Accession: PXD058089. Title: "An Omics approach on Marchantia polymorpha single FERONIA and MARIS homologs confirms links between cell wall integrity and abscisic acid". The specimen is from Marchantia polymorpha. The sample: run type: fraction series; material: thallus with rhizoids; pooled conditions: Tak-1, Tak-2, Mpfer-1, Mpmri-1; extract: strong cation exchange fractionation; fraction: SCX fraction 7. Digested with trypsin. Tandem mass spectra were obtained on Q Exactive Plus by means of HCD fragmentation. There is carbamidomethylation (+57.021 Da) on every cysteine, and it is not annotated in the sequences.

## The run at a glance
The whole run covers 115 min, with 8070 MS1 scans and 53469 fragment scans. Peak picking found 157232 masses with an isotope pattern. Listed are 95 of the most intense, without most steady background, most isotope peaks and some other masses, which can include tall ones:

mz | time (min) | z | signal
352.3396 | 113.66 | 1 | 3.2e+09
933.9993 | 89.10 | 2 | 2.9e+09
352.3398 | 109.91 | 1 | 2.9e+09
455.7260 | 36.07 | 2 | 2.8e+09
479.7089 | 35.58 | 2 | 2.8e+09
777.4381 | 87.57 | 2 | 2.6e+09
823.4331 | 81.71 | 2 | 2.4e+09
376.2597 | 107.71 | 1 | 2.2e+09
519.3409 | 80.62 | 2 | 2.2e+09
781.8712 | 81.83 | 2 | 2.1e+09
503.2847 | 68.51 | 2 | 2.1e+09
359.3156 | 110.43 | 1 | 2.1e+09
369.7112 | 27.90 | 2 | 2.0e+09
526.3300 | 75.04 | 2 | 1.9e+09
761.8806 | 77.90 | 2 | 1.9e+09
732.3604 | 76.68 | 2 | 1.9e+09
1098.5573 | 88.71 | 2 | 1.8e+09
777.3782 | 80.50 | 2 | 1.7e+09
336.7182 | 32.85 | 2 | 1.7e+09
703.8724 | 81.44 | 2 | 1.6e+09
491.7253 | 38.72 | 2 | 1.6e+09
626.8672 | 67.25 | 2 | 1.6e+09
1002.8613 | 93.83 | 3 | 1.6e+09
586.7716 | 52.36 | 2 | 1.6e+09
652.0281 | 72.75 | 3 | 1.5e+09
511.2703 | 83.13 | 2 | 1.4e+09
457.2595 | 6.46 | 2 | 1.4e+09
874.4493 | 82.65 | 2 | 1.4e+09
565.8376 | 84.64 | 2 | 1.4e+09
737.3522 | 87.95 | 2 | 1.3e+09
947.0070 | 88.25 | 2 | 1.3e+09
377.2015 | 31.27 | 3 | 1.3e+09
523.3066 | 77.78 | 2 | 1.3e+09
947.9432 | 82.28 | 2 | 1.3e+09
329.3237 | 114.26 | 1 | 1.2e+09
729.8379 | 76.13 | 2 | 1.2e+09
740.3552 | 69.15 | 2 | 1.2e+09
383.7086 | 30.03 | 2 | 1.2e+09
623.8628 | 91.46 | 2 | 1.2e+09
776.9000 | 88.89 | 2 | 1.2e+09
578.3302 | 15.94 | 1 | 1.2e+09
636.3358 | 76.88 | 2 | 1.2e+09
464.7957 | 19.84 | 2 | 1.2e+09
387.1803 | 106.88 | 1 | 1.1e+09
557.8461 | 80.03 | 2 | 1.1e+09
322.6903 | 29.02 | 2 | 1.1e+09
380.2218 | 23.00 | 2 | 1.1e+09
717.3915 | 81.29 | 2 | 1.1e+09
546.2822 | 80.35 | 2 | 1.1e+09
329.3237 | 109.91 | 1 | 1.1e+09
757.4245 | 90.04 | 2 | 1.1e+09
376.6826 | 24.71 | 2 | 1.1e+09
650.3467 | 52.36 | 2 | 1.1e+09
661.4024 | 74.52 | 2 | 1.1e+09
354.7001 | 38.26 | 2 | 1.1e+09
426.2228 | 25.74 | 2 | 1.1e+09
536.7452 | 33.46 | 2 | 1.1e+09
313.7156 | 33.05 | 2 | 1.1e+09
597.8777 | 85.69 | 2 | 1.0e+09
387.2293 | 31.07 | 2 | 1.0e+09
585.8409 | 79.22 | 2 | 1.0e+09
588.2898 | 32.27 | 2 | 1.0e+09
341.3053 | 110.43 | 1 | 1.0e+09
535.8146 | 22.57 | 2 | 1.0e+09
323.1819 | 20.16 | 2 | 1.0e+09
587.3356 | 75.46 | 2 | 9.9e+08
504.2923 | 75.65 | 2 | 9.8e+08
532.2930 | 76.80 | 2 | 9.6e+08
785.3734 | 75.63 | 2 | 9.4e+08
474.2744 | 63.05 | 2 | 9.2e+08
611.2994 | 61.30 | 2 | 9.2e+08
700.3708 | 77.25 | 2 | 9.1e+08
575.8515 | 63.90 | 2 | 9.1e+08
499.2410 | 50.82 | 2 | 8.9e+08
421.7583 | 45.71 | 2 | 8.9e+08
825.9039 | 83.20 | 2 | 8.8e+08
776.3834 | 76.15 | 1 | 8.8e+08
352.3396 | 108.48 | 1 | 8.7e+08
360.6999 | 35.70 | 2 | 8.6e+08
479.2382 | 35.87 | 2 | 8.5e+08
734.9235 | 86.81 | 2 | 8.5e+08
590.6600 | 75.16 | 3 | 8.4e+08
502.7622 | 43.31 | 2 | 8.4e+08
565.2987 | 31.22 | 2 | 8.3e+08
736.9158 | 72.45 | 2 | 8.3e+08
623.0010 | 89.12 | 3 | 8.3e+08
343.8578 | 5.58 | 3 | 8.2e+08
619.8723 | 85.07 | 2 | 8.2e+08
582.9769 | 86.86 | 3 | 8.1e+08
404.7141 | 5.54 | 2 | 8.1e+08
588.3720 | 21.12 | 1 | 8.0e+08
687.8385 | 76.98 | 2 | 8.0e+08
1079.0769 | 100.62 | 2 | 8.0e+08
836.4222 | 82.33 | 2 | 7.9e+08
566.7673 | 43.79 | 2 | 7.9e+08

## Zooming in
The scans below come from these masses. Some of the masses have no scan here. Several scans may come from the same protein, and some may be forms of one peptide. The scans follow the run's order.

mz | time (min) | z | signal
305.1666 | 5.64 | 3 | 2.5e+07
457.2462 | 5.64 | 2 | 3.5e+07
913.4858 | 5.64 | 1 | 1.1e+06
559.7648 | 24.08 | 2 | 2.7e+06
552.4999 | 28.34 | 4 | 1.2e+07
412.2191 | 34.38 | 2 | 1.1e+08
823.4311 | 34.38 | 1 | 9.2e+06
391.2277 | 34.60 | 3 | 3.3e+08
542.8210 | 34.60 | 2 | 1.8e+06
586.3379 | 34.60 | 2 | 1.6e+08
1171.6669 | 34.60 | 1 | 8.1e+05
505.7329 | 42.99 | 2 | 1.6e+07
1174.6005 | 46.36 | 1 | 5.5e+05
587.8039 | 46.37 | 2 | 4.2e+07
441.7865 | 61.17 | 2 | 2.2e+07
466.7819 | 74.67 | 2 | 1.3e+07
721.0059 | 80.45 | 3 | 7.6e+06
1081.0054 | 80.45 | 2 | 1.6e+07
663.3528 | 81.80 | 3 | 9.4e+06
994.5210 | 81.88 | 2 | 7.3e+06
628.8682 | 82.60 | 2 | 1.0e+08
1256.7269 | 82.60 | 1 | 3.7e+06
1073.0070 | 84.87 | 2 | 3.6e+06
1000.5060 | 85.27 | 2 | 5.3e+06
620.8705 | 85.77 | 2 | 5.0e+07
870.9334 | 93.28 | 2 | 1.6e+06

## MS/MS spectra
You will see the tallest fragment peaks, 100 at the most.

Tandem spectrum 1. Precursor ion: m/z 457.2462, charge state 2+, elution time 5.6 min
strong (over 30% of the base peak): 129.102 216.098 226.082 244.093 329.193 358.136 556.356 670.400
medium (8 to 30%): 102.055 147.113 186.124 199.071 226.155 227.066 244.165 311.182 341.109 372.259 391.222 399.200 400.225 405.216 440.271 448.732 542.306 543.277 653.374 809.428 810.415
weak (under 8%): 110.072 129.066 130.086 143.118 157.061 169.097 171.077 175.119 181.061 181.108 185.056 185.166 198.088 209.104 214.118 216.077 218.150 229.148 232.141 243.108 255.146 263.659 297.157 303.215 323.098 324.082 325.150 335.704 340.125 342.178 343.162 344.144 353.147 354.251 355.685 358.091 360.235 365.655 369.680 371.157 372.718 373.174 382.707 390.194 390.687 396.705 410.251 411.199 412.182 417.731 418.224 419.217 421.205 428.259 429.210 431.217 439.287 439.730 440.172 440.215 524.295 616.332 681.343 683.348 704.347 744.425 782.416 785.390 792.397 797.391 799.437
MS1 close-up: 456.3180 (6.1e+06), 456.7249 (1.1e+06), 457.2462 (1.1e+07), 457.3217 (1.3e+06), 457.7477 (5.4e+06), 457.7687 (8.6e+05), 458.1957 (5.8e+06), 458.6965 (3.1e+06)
Best hit: NENVPGRK, probability 0.99
Peak annotations: 244.093 is b2, 670.400 is y6, 216.098 is a2, 358.136 is b3, 129.102 is y1-H2O, 556.356 is y5, 226.082 is b2-H2O, 102.055 is immonium E, 186.124 is internal NV-CO, 448.732 is p-NH3^2, 341.109 is b3-NH3, 653.374 is y6-NH3, 400.225 is y7^2, 391.222 is y7-H2O^2, 311.182 is internal PGR, 147.113 is y1, 227.066 is b2-NH3, 360.235 is y3, 130.086 is y1-NH3, 325.150 is internal ENV-H2O, 229.148 is y4^2, 214.118 is internal NV, 799.437 is y7, 340.125 is b3-H2O, 440.215 is internal ENVP, 335.704 is y6^2, 782.416 is y7-NH3, 343.162 is internal ENV, 410.251 is internal VPGR, 303.215 is y2

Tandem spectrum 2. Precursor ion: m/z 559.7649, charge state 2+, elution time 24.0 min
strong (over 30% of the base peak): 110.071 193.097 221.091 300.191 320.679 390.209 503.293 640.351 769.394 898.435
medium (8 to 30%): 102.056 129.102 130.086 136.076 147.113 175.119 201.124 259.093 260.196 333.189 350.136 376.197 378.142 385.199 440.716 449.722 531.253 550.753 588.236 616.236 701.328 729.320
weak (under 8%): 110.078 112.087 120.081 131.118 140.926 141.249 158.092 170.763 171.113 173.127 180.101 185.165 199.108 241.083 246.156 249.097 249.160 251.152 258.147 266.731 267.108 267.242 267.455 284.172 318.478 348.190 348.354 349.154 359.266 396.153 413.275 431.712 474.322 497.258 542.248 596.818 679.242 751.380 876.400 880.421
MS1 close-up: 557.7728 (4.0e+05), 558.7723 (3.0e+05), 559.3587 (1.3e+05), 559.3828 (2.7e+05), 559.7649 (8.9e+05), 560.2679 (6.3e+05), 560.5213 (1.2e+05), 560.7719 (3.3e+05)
Best hit: GYEEHLGSAR, probability 0.99
Peak annotations: 193.097 is a2, 390.209 is y4, 503.293 is y5, 640.351 is y6, 221.091 is b2, 320.679 is y6^2, 769.394 is y7, 898.435 is y8, 110.071 is immonium H, 440.716 is y8-H2O^2, 136.076 is immonium Y, 449.722 is y8^2, 175.119 is y1, 616.236 is b5, 729.320 is b6, 550.753 is p-H2O^2, 385.199 is y7^2, 531.253 is y9^2, 376.197 is y7-H2O^2, 350.136 is b3, 102.056 is immonium E, 701.328 is a6, 259.093 is internal EE, 378.142 is internal EEH-H2O, 333.189 is y3, 396.153 is internal EEH, 246.156 is y2, 251.152 is internal HL, 880.421 is y8-H2O, 751.380 is y7-H2O, 249.097 is internal EH-H2O, 112.087 is immonium R-NH3, 267.108 is internal EH, 158.092 is y1-NH3, 171.113 is internal LG, 241.083 is internal EE-H2O

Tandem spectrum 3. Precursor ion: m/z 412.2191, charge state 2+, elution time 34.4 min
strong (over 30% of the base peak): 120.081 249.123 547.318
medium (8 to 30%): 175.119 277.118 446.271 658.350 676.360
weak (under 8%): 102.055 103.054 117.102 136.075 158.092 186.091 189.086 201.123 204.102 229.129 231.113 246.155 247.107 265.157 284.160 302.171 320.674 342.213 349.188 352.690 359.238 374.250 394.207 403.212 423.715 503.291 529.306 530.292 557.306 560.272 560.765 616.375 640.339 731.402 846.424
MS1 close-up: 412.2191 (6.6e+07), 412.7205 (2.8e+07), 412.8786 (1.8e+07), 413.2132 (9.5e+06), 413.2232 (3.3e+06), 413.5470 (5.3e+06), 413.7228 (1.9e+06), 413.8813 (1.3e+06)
Best hit: FETSIAR, probability 0.99
Peak annotations: 120.081 is immonium F, 547.318 is y5, 249.123 is a2, 277.118 is b2, 676.360 is y6, 446.271 is y4, 658.350 is y6-H2O, 175.119 is y1, 246.155 is y2, 102.055 is immonium E, 359.238 is y3, 229.129 is y2-NH3, 529.306 is y5-H2O, 403.212 is p-H2O^2, 530.292 is y5-NH3, 560.272 is b5-H2O, 284.160 is internal TSI-H2O, 342.213 is y3-NH3, 158.092 is y1-NH3, 189.086 is internal TS, 265.157 is y5-H2O^2, 201.123 is internal SI, 302.171 is internal TSI

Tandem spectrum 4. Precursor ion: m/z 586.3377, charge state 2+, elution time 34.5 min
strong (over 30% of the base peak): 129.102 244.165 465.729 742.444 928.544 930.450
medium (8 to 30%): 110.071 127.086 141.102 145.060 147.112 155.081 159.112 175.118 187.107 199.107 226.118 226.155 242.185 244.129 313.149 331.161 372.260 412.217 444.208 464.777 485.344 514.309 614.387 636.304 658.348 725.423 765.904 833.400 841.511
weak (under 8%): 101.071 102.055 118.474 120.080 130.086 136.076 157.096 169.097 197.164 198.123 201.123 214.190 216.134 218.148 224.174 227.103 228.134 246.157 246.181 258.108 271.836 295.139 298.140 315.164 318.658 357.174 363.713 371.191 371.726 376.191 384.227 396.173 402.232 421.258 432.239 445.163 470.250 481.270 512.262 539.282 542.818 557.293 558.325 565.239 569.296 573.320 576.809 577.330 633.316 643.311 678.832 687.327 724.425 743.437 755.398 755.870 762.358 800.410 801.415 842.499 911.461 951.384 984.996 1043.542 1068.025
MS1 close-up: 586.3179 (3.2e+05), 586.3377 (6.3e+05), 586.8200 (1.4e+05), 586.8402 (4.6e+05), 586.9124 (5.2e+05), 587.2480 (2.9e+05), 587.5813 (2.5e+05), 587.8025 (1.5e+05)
Best hit: SGVSVQEIKPK, probability 0.99
Peak annotations: 129.102 is y1-H2O, 928.544 is y8, 244.165 is y2, 742.444 is y6, 244.129 is b3, 313.149 is b4-H2O, 372.260 is y3, 464.777 is y8^2, 841.511 is y7, 331.161 is b4, 614.387 is y5, 725.423 is y6-NH3, 147.112 is y1, 444.208 is internal SVQE, 485.344 is y4, 412.217 is b5-H2O, 514.309 is y9^2, 226.155 is y2-H2O, 226.118 is b3-H2O, 145.060 is b2, 371.191 is internal QEI, 357.174 is internal VQE, 130.086 is y1-NH3, 724.425 is y6-H2O, 800.410 is b8, 687.327 is b7, 101.071 is immonium Q, 315.164 is internal SVQ, 421.258 is y7^2, 542.818 is y10^2, 371.726 is y6^2, 216.134 is a3, 102.055 is immonium E, 577.330 is p-H2O^2
Another precursor seems to contribute: KIPAELSEER (2+), giving 175.118 is y1, 242.185 is b2, 633.316 is y5, 762.358 is y6, 833.400 is y7, 930.450 is y8

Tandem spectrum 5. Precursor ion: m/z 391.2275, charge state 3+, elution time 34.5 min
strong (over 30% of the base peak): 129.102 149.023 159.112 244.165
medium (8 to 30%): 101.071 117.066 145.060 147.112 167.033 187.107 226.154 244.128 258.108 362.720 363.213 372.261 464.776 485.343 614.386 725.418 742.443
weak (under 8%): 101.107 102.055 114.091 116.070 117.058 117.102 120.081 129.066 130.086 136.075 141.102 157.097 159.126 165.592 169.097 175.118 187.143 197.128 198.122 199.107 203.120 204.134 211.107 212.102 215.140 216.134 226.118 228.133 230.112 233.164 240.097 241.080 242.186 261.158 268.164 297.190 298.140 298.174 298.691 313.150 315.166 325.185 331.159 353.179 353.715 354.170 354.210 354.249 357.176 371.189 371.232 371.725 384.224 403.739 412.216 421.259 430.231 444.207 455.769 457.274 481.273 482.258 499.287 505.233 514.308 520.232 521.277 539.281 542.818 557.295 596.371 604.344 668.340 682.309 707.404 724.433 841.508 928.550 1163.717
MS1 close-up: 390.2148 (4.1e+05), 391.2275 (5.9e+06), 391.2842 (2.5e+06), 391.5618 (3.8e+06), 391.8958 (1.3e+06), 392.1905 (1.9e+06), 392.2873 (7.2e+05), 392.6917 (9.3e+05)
The same neutral mass as scan 4, in a different charge state and at about the same time. Recurring here: that scan's y6, y6^2, y7, y7^2, y8, y8^2, y9^2 and y10^2.
Best hit: SGVSVQEIKPK, probability 0.99
Peak annotations: 159.112 is internal VS-CO, 129.102 is y1-H2O, 244.165 is y2, 742.443 is y6, 145.060 is b2, 187.107 is internal VS, 614.386 is y5, 117.066 is a2, 363.213 is y6-NH3^2, 725.418 is y6-NH3, 362.720 is y6-H2O^2, 464.776 is y8^2, 372.261 is y3, 101.071 is immonium Q, 485.343 is y4, 244.128 is b3, 226.154 is y2-H2O, 258.108 is internal QE, 147.112 is y1, 313.150 is b4-H2O, 371.725 is y6^2, 928.550 is y8, 157.097 is internal GV, 444.207 is internal SVQE, 421.259 is y7^2, 371.189 is internal QEI, 242.186 is internal IK, 226.118 is b3-H2O, 724.433 is y6-H2O, 228.133 is internal VQ, 102.055 is immonium E, 315.166 is internal SVQ, 841.508 is y7, 596.371 is y5-H2O, 130.086 is y1-NH3, 169.097 is internal VS-H2O, 514.308 is y9^2, 412.216 is b5-H2O, 354.249 is y3-H2O, 357.176 is internal VQE, 240.097 is internal QE-H2O, 542.818 is y10^2, 353.179 is internal QEI-H2O, 331.159 is b4, 216.134 is a3, 499.287 is internal QEIK, 455.769 is y8-H2O^2, 298.691 is y5-H2O^2, 430.231 is b5, 230.112 is internal QE-CO, 101.107 is immonium K

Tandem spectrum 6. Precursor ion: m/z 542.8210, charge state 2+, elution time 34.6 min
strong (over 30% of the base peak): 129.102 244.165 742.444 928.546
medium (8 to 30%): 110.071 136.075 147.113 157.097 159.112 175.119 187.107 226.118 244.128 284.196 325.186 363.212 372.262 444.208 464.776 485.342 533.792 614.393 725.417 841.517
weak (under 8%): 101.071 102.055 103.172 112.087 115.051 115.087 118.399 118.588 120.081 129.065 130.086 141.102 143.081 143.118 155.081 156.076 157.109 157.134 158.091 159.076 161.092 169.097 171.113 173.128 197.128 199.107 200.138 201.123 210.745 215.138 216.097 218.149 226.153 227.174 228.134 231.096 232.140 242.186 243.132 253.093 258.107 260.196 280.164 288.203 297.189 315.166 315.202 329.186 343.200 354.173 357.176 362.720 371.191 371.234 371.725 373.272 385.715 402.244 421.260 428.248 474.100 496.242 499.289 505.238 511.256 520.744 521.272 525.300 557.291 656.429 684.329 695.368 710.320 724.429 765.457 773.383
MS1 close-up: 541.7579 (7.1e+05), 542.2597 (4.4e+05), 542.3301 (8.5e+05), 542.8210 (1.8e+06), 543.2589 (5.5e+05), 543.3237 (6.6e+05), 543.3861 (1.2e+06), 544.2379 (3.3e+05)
Against scan 5, the neutral mass is about 87.03 Da lighter. The two peak together, so the shorter may have broken off the longer in the ion source. Recurring here: that scan's y4, y5, y6, y6^2, y7, y7^2, y8 and y8^2. Shifted by that mass: that scan's b3 to 157.097 (b2 here), b4 to 244.128 (b3 here), b5 to 343.200 (b4 here).
Best hit: GVSVQEIKPK, probability 0.99
Peak annotations: 129.102 is a2, 244.165 is y2, 742.444 is y6, 928.546 is y8, 157.097 is b2, 159.112 is internal VS-CO, 464.776 is y8^2, 244.128 is b3, 147.113 is y1, 614.393 is y5, 226.118 is b3-H2O, 372.262 is y3, 841.517 is y7, 325.186 is b4-H2O, 725.417 is y6-NH3, 187.107 is internal VS, 363.212 is y6-NH3^2, 485.342 is y4, 444.208 is internal SVQE, 130.086 is y1-NH3, 421.260 is y7^2, 371.725 is y6^2, 242.186 is internal IK, 101.071 is immonium Q, 371.191 is internal QEI, 362.720 is y6-H2O^2, 226.153 is y2-H2O, 724.429 is y6-H2O, 315.202 is a4, 228.134 is internal VQ, 258.107 is internal QE, 102.055 is immonium E, 315.166 is internal SVQ, 200.138 is internal VQ-CO, 499.289 is internal QEIK, 215.138 is internal EI-CO, 169.097 is internal VS-H2O, 343.200 is b4, 695.368 is b7-H2O, 243.132 is internal EI, 357.176 is internal VQE

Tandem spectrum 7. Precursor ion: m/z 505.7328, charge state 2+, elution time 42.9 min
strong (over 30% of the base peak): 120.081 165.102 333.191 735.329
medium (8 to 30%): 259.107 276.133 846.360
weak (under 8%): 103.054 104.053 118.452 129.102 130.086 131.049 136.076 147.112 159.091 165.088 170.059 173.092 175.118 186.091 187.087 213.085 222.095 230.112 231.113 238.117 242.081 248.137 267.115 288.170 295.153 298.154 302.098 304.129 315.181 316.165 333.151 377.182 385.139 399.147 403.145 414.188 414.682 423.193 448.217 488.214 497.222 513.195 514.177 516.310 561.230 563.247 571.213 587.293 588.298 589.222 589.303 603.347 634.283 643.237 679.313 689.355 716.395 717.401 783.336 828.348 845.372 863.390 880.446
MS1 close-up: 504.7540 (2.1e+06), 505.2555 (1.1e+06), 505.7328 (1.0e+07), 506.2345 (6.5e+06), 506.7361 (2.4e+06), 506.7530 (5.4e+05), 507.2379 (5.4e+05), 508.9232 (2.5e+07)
Best hit: FQTADDWK, probability 0.99
Peak annotations: 120.081 is immonium F, 735.329 is y6, 333.191 is y2, 276.133 is b2, 259.107 is b2-NH3, 846.360 is y7-NH3, 147.112 is y1, 159.091 is immonium W, 403.145 is internal TADD, 634.283 is y5, 448.217 is b4, 129.102 is y1-H2O, 423.193 is y7-H2O^2, 563.247 is b5, 316.165 is y2-NH3, 130.086 is y1-NH3, 863.390 is y7, 173.092 is internal TA, 315.181 is y2-H2O, 377.182 is b3, 845.372 is y7-H2O, 302.098 is internal ADD, 248.137 is a2, 497.222 is p-NH3^2, 230.112 is internal QT

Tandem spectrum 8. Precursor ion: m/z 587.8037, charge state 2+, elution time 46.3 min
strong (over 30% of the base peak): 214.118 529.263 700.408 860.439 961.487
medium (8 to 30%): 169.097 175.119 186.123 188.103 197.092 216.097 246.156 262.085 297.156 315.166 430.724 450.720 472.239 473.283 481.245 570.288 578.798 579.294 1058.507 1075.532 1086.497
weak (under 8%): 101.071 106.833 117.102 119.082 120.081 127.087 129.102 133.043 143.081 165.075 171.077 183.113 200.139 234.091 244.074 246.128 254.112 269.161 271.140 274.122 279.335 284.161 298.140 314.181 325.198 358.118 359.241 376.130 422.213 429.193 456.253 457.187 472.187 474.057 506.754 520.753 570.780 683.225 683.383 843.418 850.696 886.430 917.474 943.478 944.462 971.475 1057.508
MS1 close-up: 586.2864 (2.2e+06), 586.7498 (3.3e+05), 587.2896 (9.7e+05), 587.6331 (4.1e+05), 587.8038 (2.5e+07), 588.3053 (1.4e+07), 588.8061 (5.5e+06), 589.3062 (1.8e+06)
Best hit: VNTCLNNLAR, probability 0.99
Peak annotations: 961.487 is y8, 700.408 is y6, 860.439 is y7, 214.118 is b2, 529.263 is y9-H2O^2, 175.119 is y1, 246.156 is y2, 197.092 is b2-NH3, 315.166 is b3, 473.283 is y4, 262.085 is internal TC, 1075.532 is y9, 186.123 is a2, 579.294 is p-NH3^2, 216.097 is internal NT, 472.239 is y8-H2O^2, 481.245 is y8^2, 430.724 is y7^2, 578.798 is p-H2O^2, 188.103 is internal NT-CO, 1058.507 is y9-NH3, 297.156 is b3-H2O, 359.241 is y3, 133.043 is immonium C(cam), 246.128 is internal CL-CO, 943.478 is y8-H2O, 843.418 is y7-NH3, 422.213 is y7-NH3^2, 944.462 is y8-NH3, 244.074 is internal TC-H2O, 234.091 is internal TC-CO, 298.140 is b3-NH3, 376.130 is internal NTC, 683.383 is y6-NH3, 456.253 is y4-NH3, 457.187 is b4-H2O, 358.118 is internal NTC-H2O, 274.122 is internal CL

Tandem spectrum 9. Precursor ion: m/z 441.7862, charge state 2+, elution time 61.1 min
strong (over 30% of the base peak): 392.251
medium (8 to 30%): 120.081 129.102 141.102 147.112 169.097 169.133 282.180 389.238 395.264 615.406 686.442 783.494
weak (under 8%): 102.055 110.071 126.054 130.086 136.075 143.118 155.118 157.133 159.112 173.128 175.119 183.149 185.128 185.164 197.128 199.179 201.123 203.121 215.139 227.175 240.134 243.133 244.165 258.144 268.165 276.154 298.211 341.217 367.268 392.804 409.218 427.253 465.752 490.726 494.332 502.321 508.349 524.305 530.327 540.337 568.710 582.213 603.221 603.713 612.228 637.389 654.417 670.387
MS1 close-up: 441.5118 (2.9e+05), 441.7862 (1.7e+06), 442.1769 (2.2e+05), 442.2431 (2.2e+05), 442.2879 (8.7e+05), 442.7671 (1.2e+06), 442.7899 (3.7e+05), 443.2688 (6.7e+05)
Best hit: VPALIIEK, probability 0.99
Peak annotations: 392.251 is y7^2, 686.442 is y6, 783.494 is y7, 615.406 is y5, 169.097 is internal PA, 147.112 is y1, 141.102 is internal PA-CO, 129.102 is y1-H2O, 282.180 is internal PAL, 395.264 is internal PALI, 389.238 is y3, 169.133 is a2, 502.321 is y4, 197.128 is b2, 130.086 is y1-NH3, 276.154 is y2, 298.211 is internal ALI, 508.349 is internal PALII, 258.144 is y2-H2O, 637.389 is internal PALIIE, 227.175 is internal LI, 185.128 is internal AL, 102.055 is immonium E, 243.133 is internal IE, 199.179 is internal LI-CO, 215.139 is internal IE-CO, 268.165 is b3, 157.133 is internal AL-CO, 494.332 is b5

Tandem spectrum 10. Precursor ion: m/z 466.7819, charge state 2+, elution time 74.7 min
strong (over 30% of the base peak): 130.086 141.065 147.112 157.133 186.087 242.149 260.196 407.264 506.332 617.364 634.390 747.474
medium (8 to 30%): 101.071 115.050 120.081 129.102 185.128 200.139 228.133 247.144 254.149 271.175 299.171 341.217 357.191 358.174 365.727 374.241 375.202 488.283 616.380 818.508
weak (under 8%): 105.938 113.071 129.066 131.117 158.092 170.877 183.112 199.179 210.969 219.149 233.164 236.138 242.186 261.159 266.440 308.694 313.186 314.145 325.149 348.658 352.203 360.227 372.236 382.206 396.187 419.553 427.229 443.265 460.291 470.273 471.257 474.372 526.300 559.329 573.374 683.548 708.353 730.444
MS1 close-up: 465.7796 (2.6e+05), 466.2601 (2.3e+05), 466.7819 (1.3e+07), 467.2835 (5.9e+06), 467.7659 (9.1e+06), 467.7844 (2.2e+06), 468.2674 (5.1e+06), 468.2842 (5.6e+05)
Best hit: GGALQVFLK, probability 0.99
Peak annotations: 634.390 is y5, 186.087 is b3, 506.332 is y4, 747.474 is y6, 147.112 is y1, 617.364 is y5-NH3, 407.264 is y3, 157.133 is internal AL-CO, 260.196 is y2, 130.086 is y1-NH3, 242.149 is internal LQ, 115.050 is b2, 271.175 is a4, 129.102 is y1-H2O, 120.081 is immonium F, 375.202 is internal QVF, 818.508 is y7, 228.133 is internal QV, 299.171 is b4, 247.144 is internal VF, 374.241 is y6^2, 488.283 is internal LQVF, 341.217 is internal LQV, 185.128 is internal AL, 101.071 is immonium Q, 365.727 is y6-NH3^2, 200.139 is internal QV-CO, 313.186 is internal ALQ, 233.164 is internal FL-CO, 360.227 is internal VFL, 242.186 is y2-H2O, 129.066 is internal GA, 158.092 is a3, 261.159 is internal FL, 219.149 is internal VF-CO, 526.300 is b6, 730.444 is y6-NH3, 427.229 is b5

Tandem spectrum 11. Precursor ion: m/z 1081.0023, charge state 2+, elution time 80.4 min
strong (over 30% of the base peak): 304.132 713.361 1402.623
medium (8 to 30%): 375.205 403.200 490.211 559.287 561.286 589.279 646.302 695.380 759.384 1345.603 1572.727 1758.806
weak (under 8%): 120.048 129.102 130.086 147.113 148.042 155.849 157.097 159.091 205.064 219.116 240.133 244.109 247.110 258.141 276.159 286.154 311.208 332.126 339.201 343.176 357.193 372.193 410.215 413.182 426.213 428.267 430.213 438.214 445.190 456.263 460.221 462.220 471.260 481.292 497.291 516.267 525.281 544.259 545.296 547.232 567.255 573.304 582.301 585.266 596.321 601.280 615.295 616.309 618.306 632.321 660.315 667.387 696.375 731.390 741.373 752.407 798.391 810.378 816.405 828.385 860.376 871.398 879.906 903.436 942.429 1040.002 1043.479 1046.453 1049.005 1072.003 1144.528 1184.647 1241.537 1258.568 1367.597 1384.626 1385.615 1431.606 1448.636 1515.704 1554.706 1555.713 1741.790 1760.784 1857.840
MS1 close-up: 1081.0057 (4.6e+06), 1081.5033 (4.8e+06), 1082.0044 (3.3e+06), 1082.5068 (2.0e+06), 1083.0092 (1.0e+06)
Best hit: VGM[Oxidation]VWGLGSNTTNDPGPWEK, probability 0.99
Peak annotations: 713.361 is y6, 304.132 is b3, 1402.623 is y13, 1572.727 is y15, 403.200 is b4, 375.205 is a4, 589.279 is b5, 561.286 is a5, 759.384 is b7, 1758.806 is y16, 559.287 is y4, 1345.603 is y12, 646.302 is b6, 490.211 is internal GM[Oxidation]VW, 525.281 is b5-CH4SO, 1515.704 is y14, 582.301 is b6-CH4SO, 731.390 is a7, 1258.568 is y11, 828.385 is y7, 1144.528 is y10, 1043.479 is y9, 567.255 is internal PGPWE, 942.429 is y8, 616.309 is y5, 879.906 is y16^2, 147.113 is y1, 205.064 is internal GM[Oxidation], 1555.713 is y15-NH3, 240.133 is b3-CH4SO, 219.116 is internal M[Oxidation]V-CO, 618.306 is a6, 286.154 is internal VW, 816.405 is b8, 159.091 is immonium W, 1448.636 is b14, 129.102 is a2, 343.176 is internal VWG, 1554.706 is y15-H2O, 438.214 is internal PGPW, 413.182 is internal PWE, 244.109 is internal WG, 357.193 is internal WGL, 247.110 is internal M[Oxidation]V, 1049.005 is p-CH4SO^2, 1072.003 is p-H2O^2, 1741.790 is y16-NH3, 871.398 is y16-NH3^2, 1241.537 is y11-NH3, 741.373 is b7-H2O, 339.201 is b4-CH4SO, 157.097 is b2, 752.407 is b8-CH4SO, 456.263 is internal VWGL, 130.086 is y1-NH3, 903.436 is b9, 1431.606 is b14-NH3, 798.391 is b8-H2O, 810.378 is y7-H2O

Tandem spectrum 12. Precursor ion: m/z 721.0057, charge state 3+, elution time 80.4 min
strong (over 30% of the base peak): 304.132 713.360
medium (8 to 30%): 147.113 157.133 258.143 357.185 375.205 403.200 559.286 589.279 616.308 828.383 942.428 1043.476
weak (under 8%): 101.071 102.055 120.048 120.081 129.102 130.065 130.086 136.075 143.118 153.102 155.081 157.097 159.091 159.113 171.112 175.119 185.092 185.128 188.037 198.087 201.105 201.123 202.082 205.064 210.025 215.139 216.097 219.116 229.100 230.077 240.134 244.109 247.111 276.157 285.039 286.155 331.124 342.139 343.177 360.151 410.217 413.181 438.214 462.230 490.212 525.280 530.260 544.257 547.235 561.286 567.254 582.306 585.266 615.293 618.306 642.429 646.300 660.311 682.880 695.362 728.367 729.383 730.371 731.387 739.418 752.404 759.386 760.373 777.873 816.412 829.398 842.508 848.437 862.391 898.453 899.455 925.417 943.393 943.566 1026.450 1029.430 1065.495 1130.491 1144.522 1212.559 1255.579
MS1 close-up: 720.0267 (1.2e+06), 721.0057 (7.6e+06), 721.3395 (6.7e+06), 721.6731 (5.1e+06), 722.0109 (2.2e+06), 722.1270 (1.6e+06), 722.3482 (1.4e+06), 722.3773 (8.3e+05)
Same neutral mass as scan 11, in a different charge state and at about the same time. Recurring here: scan 11's y1, y4, y5, y6, y7, y8, y9 and y10.
Best hit: VGM[Oxidation]VWGLGSNTTNDPGPWEK, probability 0.99
Peak annotations: 713.360 is y6, 304.132 is b3, 942.428 is y8, 357.185 is y6^2, 1043.476 is y9, 559.286 is y4, 403.200 is b4, 147.113 is y1, 616.308 is y5, 375.205 is a4, 828.383 is y7, 258.143 is y2-H2O, 589.279 is b5, 567.254 is internal PGPWE, 129.102 is a2, 159.091 is immonium W, 130.086 is y1-NH3, 759.386 is b7, 276.157 is y2, 205.064 is internal GM[Oxidation], 646.300 is b6, 561.286 is a5, 490.212 is internal GM[Oxidation]VW, 240.134 is b3-CH4SO, 413.181 is internal PWE, 216.097 is internal NT, 157.097 is b2, 1144.522 is y10, 219.116 is internal M[Oxidation]V-CO, 438.214 is internal PGPW, 343.177 is internal VWG, 244.109 is internal WG, 171.112 is internal GL, 731.387 is a7, 202.082 is internal SN, 143.118 is internal GL-CO, 525.280 is b5-CH4SO, 102.055 is immonium E, 816.412 is b8, 360.151 is internal GSNT, 462.230 is y3, 286.155 is internal VW, 247.111 is internal M[Oxidation]V, 155.081 is internal PG, 331.124 is internal TND, 582.306 is b6-CH4SO, 1026.450 is y9-NH3, 230.077 is internal ND, 198.087 is internal NT-H2O, 618.306 is a6, 752.404 is b8-CH4SO

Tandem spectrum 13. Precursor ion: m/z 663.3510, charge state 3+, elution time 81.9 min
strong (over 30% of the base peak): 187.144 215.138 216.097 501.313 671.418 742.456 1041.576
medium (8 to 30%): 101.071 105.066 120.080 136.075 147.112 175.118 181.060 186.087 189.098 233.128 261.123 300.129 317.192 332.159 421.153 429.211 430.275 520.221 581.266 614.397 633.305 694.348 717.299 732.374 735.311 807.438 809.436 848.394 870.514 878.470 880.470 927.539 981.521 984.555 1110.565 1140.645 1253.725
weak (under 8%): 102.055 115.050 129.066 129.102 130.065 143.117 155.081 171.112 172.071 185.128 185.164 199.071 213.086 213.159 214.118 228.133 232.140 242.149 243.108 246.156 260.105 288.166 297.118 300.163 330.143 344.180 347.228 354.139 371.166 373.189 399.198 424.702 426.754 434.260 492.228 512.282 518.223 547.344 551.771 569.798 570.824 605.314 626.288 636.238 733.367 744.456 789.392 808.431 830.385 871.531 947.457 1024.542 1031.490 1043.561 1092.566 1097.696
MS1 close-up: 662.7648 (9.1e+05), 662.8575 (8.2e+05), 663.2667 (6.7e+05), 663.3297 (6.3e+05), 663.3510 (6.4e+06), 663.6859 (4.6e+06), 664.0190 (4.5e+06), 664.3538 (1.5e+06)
Best hit: SQPYCVIVGGGQAGIALAAR, probability 0.99
Peak annotations: 671.418 is y7, 501.313 is y5, 742.456 is y8, 1041.576 is y12, 216.097 is b2, 520.221 is internal PYCV, 421.153 is internal PYC, 1140.645 is y13, 735.311 is b6, 633.305 is internal PYCVI, 430.275 is y4, 614.397 is y6, 732.374 is internal PYCVIV, 233.128 is internal PY-CO, 317.192 is y3, 186.087 is internal GQ, 848.394 is b7, 175.118 is y1, 984.555 is y11, 261.123 is internal PY, 300.129 is internal GGGQ, 101.071 is immonium Q, 136.075 is immonium Y, 870.514 is y9, 717.299 is b6-H2O, 927.539 is y10, 1253.725 is y14, 246.156 is y2, 830.385 is b7-H2O, 115.050 is internal GG, 143.117 is internal GI-CO, 199.071 is b2-NH3, 185.164 is internal VI-CO, 243.108 is internal GGQ, 636.238 is b5, 213.159 is internal VI, 172.071 is internal GGG, 373.189 is internal CVI, 947.457 is b8, 570.824 is y13^2, 171.112 is internal GI, 260.105 is internal CV, 1024.542 is y12-NH3, 242.149 is internal AGI, 185.128 is internal IA, 214.118 is internal VGG, 129.066 is internal AG, 300.163 is y3-NH3
Another precursor seems to contribute: ADPYAIISFDGR (2+), giving 232.140 is y2, 518.223 is b5, 581.266 is y5, 694.348 is y6, 807.438 is y7, 878.470 is y8

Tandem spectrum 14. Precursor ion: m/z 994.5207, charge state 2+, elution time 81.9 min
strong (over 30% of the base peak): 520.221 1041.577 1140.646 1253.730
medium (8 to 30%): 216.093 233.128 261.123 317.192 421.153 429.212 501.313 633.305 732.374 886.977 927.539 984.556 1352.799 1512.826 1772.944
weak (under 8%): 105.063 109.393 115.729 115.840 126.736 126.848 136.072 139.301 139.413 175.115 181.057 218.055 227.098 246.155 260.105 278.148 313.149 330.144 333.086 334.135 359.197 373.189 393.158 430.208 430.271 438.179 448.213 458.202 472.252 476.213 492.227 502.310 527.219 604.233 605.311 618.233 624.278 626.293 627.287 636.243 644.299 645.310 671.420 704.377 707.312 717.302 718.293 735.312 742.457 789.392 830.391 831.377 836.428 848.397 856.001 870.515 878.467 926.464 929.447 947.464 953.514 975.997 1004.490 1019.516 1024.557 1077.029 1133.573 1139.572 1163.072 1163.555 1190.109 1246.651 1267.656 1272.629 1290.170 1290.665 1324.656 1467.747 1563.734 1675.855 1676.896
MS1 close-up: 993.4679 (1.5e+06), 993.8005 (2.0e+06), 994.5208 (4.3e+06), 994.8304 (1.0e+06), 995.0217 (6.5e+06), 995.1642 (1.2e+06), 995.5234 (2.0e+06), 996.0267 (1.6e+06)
The same neutral mass as scan 13, at another charge and at about the same time. The peaks in common include that scan's y7, y8, y9, y10, y11, y12, y13 and y14.
Best hit: SQPYCVIVGGGQAGIALAAR, probability 0.99
Peak annotations: 1041.577 is y12, 1140.646 is y13, 1253.730 is y14, 520.221 is internal PYCV, 421.153 is internal PYC, 633.305 is internal PYCVI, 984.556 is y11, 886.977 is y18^2, 732.374 is internal PYCVIV, 1352.799 is y15, 1512.826 is y16, 501.313 is y5, 261.123 is internal PY, 927.539 is y10, 233.128 is internal PY-CO, 1772.944 is y18, 317.192 is y3, 742.457 is y8, 671.420 is y7, 717.302 is b6-H2O, 735.312 is b6, 848.397 is b7, 246.155 is y2, 830.391 is b7-H2O, 373.189 is internal CVI, 1024.557 is y12-NH3, 870.515 is y9, 636.243 is b5, 618.233 is b5-H2O, 947.464 is b8, 458.202 is b4-H2O, 313.149 is b3, 260.105 is internal CV, 476.213 is b4, 929.447 is b8-H2O, 878.467 is y18-NH3^2, 1004.490 is b9, 707.312 is a6

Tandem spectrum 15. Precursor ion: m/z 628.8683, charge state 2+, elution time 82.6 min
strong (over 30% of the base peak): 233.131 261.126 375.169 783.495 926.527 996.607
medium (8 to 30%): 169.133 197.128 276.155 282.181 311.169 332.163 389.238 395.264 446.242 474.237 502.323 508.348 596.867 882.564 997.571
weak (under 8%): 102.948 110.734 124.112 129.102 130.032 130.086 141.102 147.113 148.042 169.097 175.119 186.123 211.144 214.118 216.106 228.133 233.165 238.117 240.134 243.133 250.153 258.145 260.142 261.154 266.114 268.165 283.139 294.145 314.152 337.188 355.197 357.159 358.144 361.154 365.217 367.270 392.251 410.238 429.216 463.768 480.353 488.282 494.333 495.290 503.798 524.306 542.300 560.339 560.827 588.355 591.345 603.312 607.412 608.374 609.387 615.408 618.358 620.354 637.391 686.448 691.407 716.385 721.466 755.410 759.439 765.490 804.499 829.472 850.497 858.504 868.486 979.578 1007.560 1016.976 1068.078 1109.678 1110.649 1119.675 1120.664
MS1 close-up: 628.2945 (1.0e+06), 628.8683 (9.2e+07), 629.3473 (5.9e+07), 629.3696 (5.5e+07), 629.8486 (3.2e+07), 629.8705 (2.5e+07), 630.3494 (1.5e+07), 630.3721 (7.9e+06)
Compared with scan 9, the neutral mass is about 374.16 Da heavier. The peaks in common include scan 9's y1, y2, y3, y4, y5, y6, y7 and y7^2. Moved by the same mass: scan 9's b5 to 868.486 (b8 here).
Best hit: M[Oxidation]LNVPALIIEK, probability 0.99
Peak annotations: 783.495 is y7, 233.131 is a2, 261.126 is b2, 996.607 is y9, 375.169 is b3, 395.264 is internal PALI, 882.564 is y8, 474.237 is b4, 389.238 is y3, 282.181 is internal PAL, 596.867 is p-CH4SO^2, 446.242 is a4, 502.323 is y4, 508.348 is internal PALII, 311.169 is b3-CH4SO, 197.128 is b2-CH4SO, 276.155 is y2, 147.113 is y1, 410.238 is b4-CH4SO, 637.391 is internal PALIIE, 392.251 is y7^2, 186.123 is internal NV-CO, 268.165 is internal VPA, 615.408 is y5, 258.145 is y2-H2O, 686.448 is y6, 141.102 is internal PA-CO, 169.097 is internal PA, 620.354 is p-NH3^2, 979.578 is y9-NH3, 129.102 is y1-H2O, 358.144 is b3-NH3, 130.086 is y1-NH3, 868.486 is b8, 804.499 is b8-CH4SO, 755.410 is b7, 765.490 is y7-H2O, 228.133 is internal LN, 357.159 is b3-H2O, 214.118 is internal NV, 243.133 is internal IE, 691.407 is b7-CH4SO
Another precursor seems to contribute: M[Oxidation]IAPIIDELAR (2+), giving 175.119 is y1, 332.163 is b3, 429.216 is b4, 488.282 is y4, 542.300 is b5, 603.312 is y5, 829.472 is y7, 926.527 is y8, 997.571 is y9, 1110.649 is y10

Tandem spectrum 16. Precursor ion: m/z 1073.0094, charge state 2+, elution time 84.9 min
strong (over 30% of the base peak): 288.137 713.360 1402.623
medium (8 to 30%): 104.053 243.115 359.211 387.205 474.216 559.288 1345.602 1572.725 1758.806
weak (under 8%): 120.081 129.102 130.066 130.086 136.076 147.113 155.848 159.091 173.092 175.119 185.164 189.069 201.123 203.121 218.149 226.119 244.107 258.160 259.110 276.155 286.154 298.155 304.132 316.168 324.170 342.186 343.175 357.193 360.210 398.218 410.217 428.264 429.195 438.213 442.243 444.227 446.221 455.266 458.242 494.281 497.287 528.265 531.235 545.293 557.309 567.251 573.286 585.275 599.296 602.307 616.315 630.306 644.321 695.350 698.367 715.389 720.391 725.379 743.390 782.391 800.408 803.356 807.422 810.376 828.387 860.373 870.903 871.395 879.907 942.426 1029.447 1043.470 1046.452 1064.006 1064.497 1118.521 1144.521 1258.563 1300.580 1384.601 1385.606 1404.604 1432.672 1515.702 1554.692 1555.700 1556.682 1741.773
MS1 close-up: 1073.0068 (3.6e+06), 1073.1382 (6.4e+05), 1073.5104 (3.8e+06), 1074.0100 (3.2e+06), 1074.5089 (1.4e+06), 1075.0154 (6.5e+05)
Relative to scan 11, the neutral mass is about 15.99 Da lighter. Recurring here: scan 11's y10, y11, y12, y13, y14, y15, y16 and y16^2. Moved by the same mass: that scan's b4 to 387.205, b5 to 573.286, b6 to 630.306, b7 to 743.390, b8 to 800.408.
Best hit: VGMVWGLGSNTTNDPGPWEK, probability 0.99
Peak annotations: 713.360 is y6, 288.137 is b3, 1402.623 is y13, 1572.725 is y15, 104.053 is immonium M, 359.211 is a4, 387.205 is b4, 1758.806 is y16, 474.216 is internal GMVW, 559.288 is y4, 1345.602 is y12, 743.390 is b7, 879.907 is y16^2, 159.091 is immonium W, 630.306 is b6, 1515.702 is y14, 573.286 is b5, 1258.563 is y11, 616.315 is y5, 1144.521 is y10, 1043.470 is y9, 828.387 is y7, 286.154 is internal VW, 695.350 is y6-H2O, 567.251 is internal PGPWE, 871.395 is y16-NH3^2, 545.293 is a5, 343.175 is internal VWG, 147.113 is y1, 942.426 is y8, 129.102 is a2, 244.107 is internal WG, 1385.606 is y13-NH3, 602.307 is a6, 276.155 is y2, 444.227 is y3-H2O, 800.408 is b8, 1555.700 is y15-NH3, 1064.497 is p-NH3^2, 130.086 is y1-NH3, 357.193 is internal WGL, 258.160 is internal VW-CO, 438.213 is internal PGPW, 1384.601 is y13-H2O, 782.391 is b8-H2O, 810.376 is y7-H2O, 189.069 is internal GM, 870.903 is y16-H2O^2, 1741.773 is y16-NH3, 725.379 is b7-H2O, 1064.006 is p-H2O^2

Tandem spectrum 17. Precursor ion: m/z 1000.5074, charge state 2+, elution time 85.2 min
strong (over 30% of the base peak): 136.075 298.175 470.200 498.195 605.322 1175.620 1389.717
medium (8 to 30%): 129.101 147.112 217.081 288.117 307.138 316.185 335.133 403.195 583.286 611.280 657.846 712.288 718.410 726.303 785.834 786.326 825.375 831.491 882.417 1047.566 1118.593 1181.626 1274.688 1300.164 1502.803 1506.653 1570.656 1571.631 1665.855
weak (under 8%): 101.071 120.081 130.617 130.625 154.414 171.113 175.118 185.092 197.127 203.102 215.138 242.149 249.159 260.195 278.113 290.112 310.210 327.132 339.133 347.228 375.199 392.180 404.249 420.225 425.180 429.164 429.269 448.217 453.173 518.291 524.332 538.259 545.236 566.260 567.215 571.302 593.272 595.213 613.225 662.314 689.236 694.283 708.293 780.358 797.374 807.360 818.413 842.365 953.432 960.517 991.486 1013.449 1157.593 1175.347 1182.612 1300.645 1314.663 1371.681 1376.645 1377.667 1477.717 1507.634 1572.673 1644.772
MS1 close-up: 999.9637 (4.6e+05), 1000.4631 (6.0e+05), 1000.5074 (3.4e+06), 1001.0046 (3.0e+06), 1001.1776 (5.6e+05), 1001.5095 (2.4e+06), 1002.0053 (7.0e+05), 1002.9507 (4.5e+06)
Best hit: GGGYYIDVGASELISNGSIK, probability 0.99
Peak annotations: 1175.620 is y12, 1389.717 is y14, 470.200 is a5, 605.322 is y6, 498.195 is b5, 136.075 is immonium Y, 1274.688 is y13, 307.138 is a4, 1502.803 is y15, 1047.566 is y10, 335.133 is b4, 583.286 is a6, 288.117 is internal ASE, 1118.593 is y11, 611.280 is b6, 718.410 is y7, 825.375 is b8, 147.112 is y1, 831.491 is y8, 1665.855 is y16, 129.101 is y1-H2O, 217.081 is internal SE, 726.303 is b7, 392.180 is internal YID, 708.293 is b7-H2O, 518.291 is y5, 404.249 is y4, 797.374 is a8, 807.360 is b8-H2O, 1377.667 is b14-H2O, 327.132 is internal YY, 593.272 is b6-H2O, 260.195 is y2, 991.486 is p-H2O^2, 347.228 is y3, 278.113 is internal GGY, 953.432 is b10

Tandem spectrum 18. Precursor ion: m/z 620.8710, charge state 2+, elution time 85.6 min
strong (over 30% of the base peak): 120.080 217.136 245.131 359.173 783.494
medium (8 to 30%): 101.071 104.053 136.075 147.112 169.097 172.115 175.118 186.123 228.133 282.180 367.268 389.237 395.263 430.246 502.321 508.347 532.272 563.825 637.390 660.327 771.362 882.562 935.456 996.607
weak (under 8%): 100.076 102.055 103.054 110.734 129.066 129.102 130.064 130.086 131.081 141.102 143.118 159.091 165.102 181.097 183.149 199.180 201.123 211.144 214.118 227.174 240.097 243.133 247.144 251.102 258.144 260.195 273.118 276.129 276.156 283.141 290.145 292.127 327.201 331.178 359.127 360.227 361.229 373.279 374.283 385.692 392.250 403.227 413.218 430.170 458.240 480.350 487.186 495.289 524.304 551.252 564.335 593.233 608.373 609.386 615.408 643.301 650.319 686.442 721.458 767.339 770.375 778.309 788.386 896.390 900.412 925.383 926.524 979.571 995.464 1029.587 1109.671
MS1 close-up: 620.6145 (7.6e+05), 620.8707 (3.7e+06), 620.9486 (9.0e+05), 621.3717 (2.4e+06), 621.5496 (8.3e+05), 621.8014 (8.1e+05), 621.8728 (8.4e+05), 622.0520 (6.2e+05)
Against scan 15, the neutral mass is about 15.99 Da lighter. Shared peaks include scan 15's y3, y4, y5, y6, y7, y7^2, y8 and y9. Moved by the same mass: that scan's b2 to 245.131, b3 to 359.173, b4 to 458.240.
Best hit: MLNVPALIIEK, probability 0.99
Peak annotations: 783.494 is y7, 217.136 is a2, 359.173 is b3, 245.131 is b2, 996.607 is y9, 395.263 is internal PALI, 104.053 is immonium M, 186.123 is internal NV-CO, 282.180 is internal PAL, 389.237 is y3, 228.133 is internal LN, 508.347 is internal PALII, 882.562 is y8, 430.246 is a4, 147.112 is y1, 169.097 is internal PA, 637.390 is internal PALIIE, 502.321 is y4, 129.102 is y1-H2O, 392.250 is y7^2, 458.240 is b4, 214.118 is internal NV, 615.408 is y5, 130.086 is y1-NH3, 686.442 is y6, 102.055 is immonium E, 258.144 is y2-H2O, 327.201 is internal LNV, 276.156 is y2, 979.571 is y9-NH3, 141.102 is internal PA-CO, 227.174 is internal LI, 199.180 is internal LI-CO, 331.178 is a3, 243.133 is internal IE

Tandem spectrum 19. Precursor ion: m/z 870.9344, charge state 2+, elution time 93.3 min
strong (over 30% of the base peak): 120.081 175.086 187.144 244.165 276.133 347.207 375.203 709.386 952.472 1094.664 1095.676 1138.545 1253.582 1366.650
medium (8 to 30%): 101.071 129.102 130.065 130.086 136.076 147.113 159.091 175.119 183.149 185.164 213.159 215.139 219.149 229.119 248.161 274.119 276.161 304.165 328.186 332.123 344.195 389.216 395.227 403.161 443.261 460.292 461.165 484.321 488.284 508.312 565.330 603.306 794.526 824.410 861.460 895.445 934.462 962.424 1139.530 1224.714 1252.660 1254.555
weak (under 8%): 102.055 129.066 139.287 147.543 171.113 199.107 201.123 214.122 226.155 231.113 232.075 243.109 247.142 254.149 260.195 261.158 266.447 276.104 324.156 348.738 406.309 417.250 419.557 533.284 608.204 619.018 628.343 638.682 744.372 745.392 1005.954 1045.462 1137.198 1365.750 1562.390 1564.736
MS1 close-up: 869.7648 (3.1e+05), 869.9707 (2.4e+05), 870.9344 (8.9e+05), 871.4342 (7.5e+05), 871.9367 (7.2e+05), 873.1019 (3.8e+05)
Best hit: AGFVLDWGADGSGLFTK, probability 0.99
Peak annotations: 120.081 is immonium F, 276.133 is b3, 952.472 is y10, 1253.582 is y12, 1366.650 is y13, 1138.545 is y11, 347.207 is a4, 375.203 is b4, 709.386 is y7, 129.102 is y1-H2O, 824.410 is y8, 147.113 is y1, 895.445 is y9, 185.164 is internal VL-CO, 395.227 is y3, 565.330 is y5, 219.149 is internal FV-CO, 159.091 is immonium W, 603.306 is b6, 304.165 is internal GFV, 248.161 is y2, 328.186 is internal VLD, 101.071 is a2, 213.159 is internal VL, 488.284 is b5, 460.292 is a5, 934.462 is y10-H2O, 508.312 is y4, 130.086 is y1-NH3, 229.119 is internal LD, 129.066 is b2, 261.158 is internal LF, 201.123 is internal LD-CO, 247.142 is internal FV, 171.113 is internal GL, 417.250 is internal GFVL

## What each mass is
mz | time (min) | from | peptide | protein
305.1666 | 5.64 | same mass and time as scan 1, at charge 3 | NENVPGRK | indole-3-pyruvate monooxygenase (A0AAF6BME2)
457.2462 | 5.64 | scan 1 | NENVPGRK | indole-3-pyruvate monooxygenase (A0AAF6BME2)
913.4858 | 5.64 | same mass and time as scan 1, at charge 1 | NENVPGRK | indole-3-pyruvate monooxygenase (A0AAF6BME2)
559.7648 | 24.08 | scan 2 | GYEEHLGSAR | indole-3-pyruvate monooxygenase (A0AAF6BME2)
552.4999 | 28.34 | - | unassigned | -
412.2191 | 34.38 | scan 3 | FETSIAR | indole-3-pyruvate monooxygenase (A0AAF6BME2)
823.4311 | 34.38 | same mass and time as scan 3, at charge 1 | FETSIAR | indole-3-pyruvate monooxygenase (A0AAF6BME2)
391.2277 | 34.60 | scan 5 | SGVSVQEIKPK | indole-3-pyruvate monooxygenase (A0AAF6BME2)
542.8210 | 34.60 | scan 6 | GVSVQEIKPK | indole-3-pyruvate monooxygenase (A0AAF6BME2)
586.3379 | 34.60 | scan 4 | SGVSVQEIKPK | indole-3-pyruvate monooxygenase (A0AAF6BME2)
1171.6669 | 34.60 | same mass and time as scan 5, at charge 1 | SGVSVQEIKPK | indole-3-pyruvate monooxygenase (A0AAF6BME2)
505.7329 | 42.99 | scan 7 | FQTADDWK | indole-3-pyruvate monooxygenase (A0AAF6BME2)
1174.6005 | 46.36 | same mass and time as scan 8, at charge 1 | VNTCLNNLAR | indole-3-pyruvate monooxygenase (A0AAF6BME2)
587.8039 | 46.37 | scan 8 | VNTCLNNLAR | indole-3-pyruvate monooxygenase (A0AAF6BME2)
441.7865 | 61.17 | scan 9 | VPALIIEK | indole-3-pyruvate monooxygenase (A0AAF6BME2)
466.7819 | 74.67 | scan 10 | GGALQVFLK | indole-3-pyruvate monooxygenase (A0AAF6BME2)
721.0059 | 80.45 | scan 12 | VGM[Oxidation]VWGLGSNTTNDPGPWEK | indole-3-pyruvate monooxygenase (A0AAF6BME2)
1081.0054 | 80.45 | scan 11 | VGM[Oxidation]VWGLGSNTTNDPGPWEK | indole-3-pyruvate monooxygenase (A0AAF6BME2)
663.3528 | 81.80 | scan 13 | SQPYCVIVGGGQAGIALAAR | indole-3-pyruvate monooxygenase (A0AAF6BME2)
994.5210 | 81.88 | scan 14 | SQPYCVIVGGGQAGIALAAR | indole-3-pyruvate monooxygenase (A0AAF6BME2)
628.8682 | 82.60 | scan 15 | M[Oxidation]LNVPALIIEK | indole-3-pyruvate monooxygenase (A0AAF6BME2)
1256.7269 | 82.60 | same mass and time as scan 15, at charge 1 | M[Oxidation]LNVPALIIEK | indole-3-pyruvate monooxygenase (A0AAF6BME2)
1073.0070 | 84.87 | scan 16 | VGMVWGLGSNTTNDPGPWEK | indole-3-pyruvate monooxygenase (A0AAF6BME2)
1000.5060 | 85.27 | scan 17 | GGGYYIDVGASELISNGSIK | indole-3-pyruvate monooxygenase (A0AAF6BME2)
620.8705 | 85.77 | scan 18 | MLNVPALIIEK | indole-3-pyruvate monooxygenase (A0AAF6BME2)
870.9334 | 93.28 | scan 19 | AGFVLDWGADGSGLFTK | indole-3-pyruvate monooxygenase (A0AAF6BME2)

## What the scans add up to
- Scans 1, 2, 3, 4, 5, 6, 7, 8, 9, 10, 11, 12, 13, 14, 15, 16, 17, 18 and 19: 14 peptides of indole-3-pyruvate monooxygenase (Mp_6g01420, A0AAF6BME2). These scans cover residues 93-108, 132-141, 147-154, 171-190, 193-203, 334-341, 382-391, 441-457, 462-481, 484-494 and 534-553 of its 608 residues.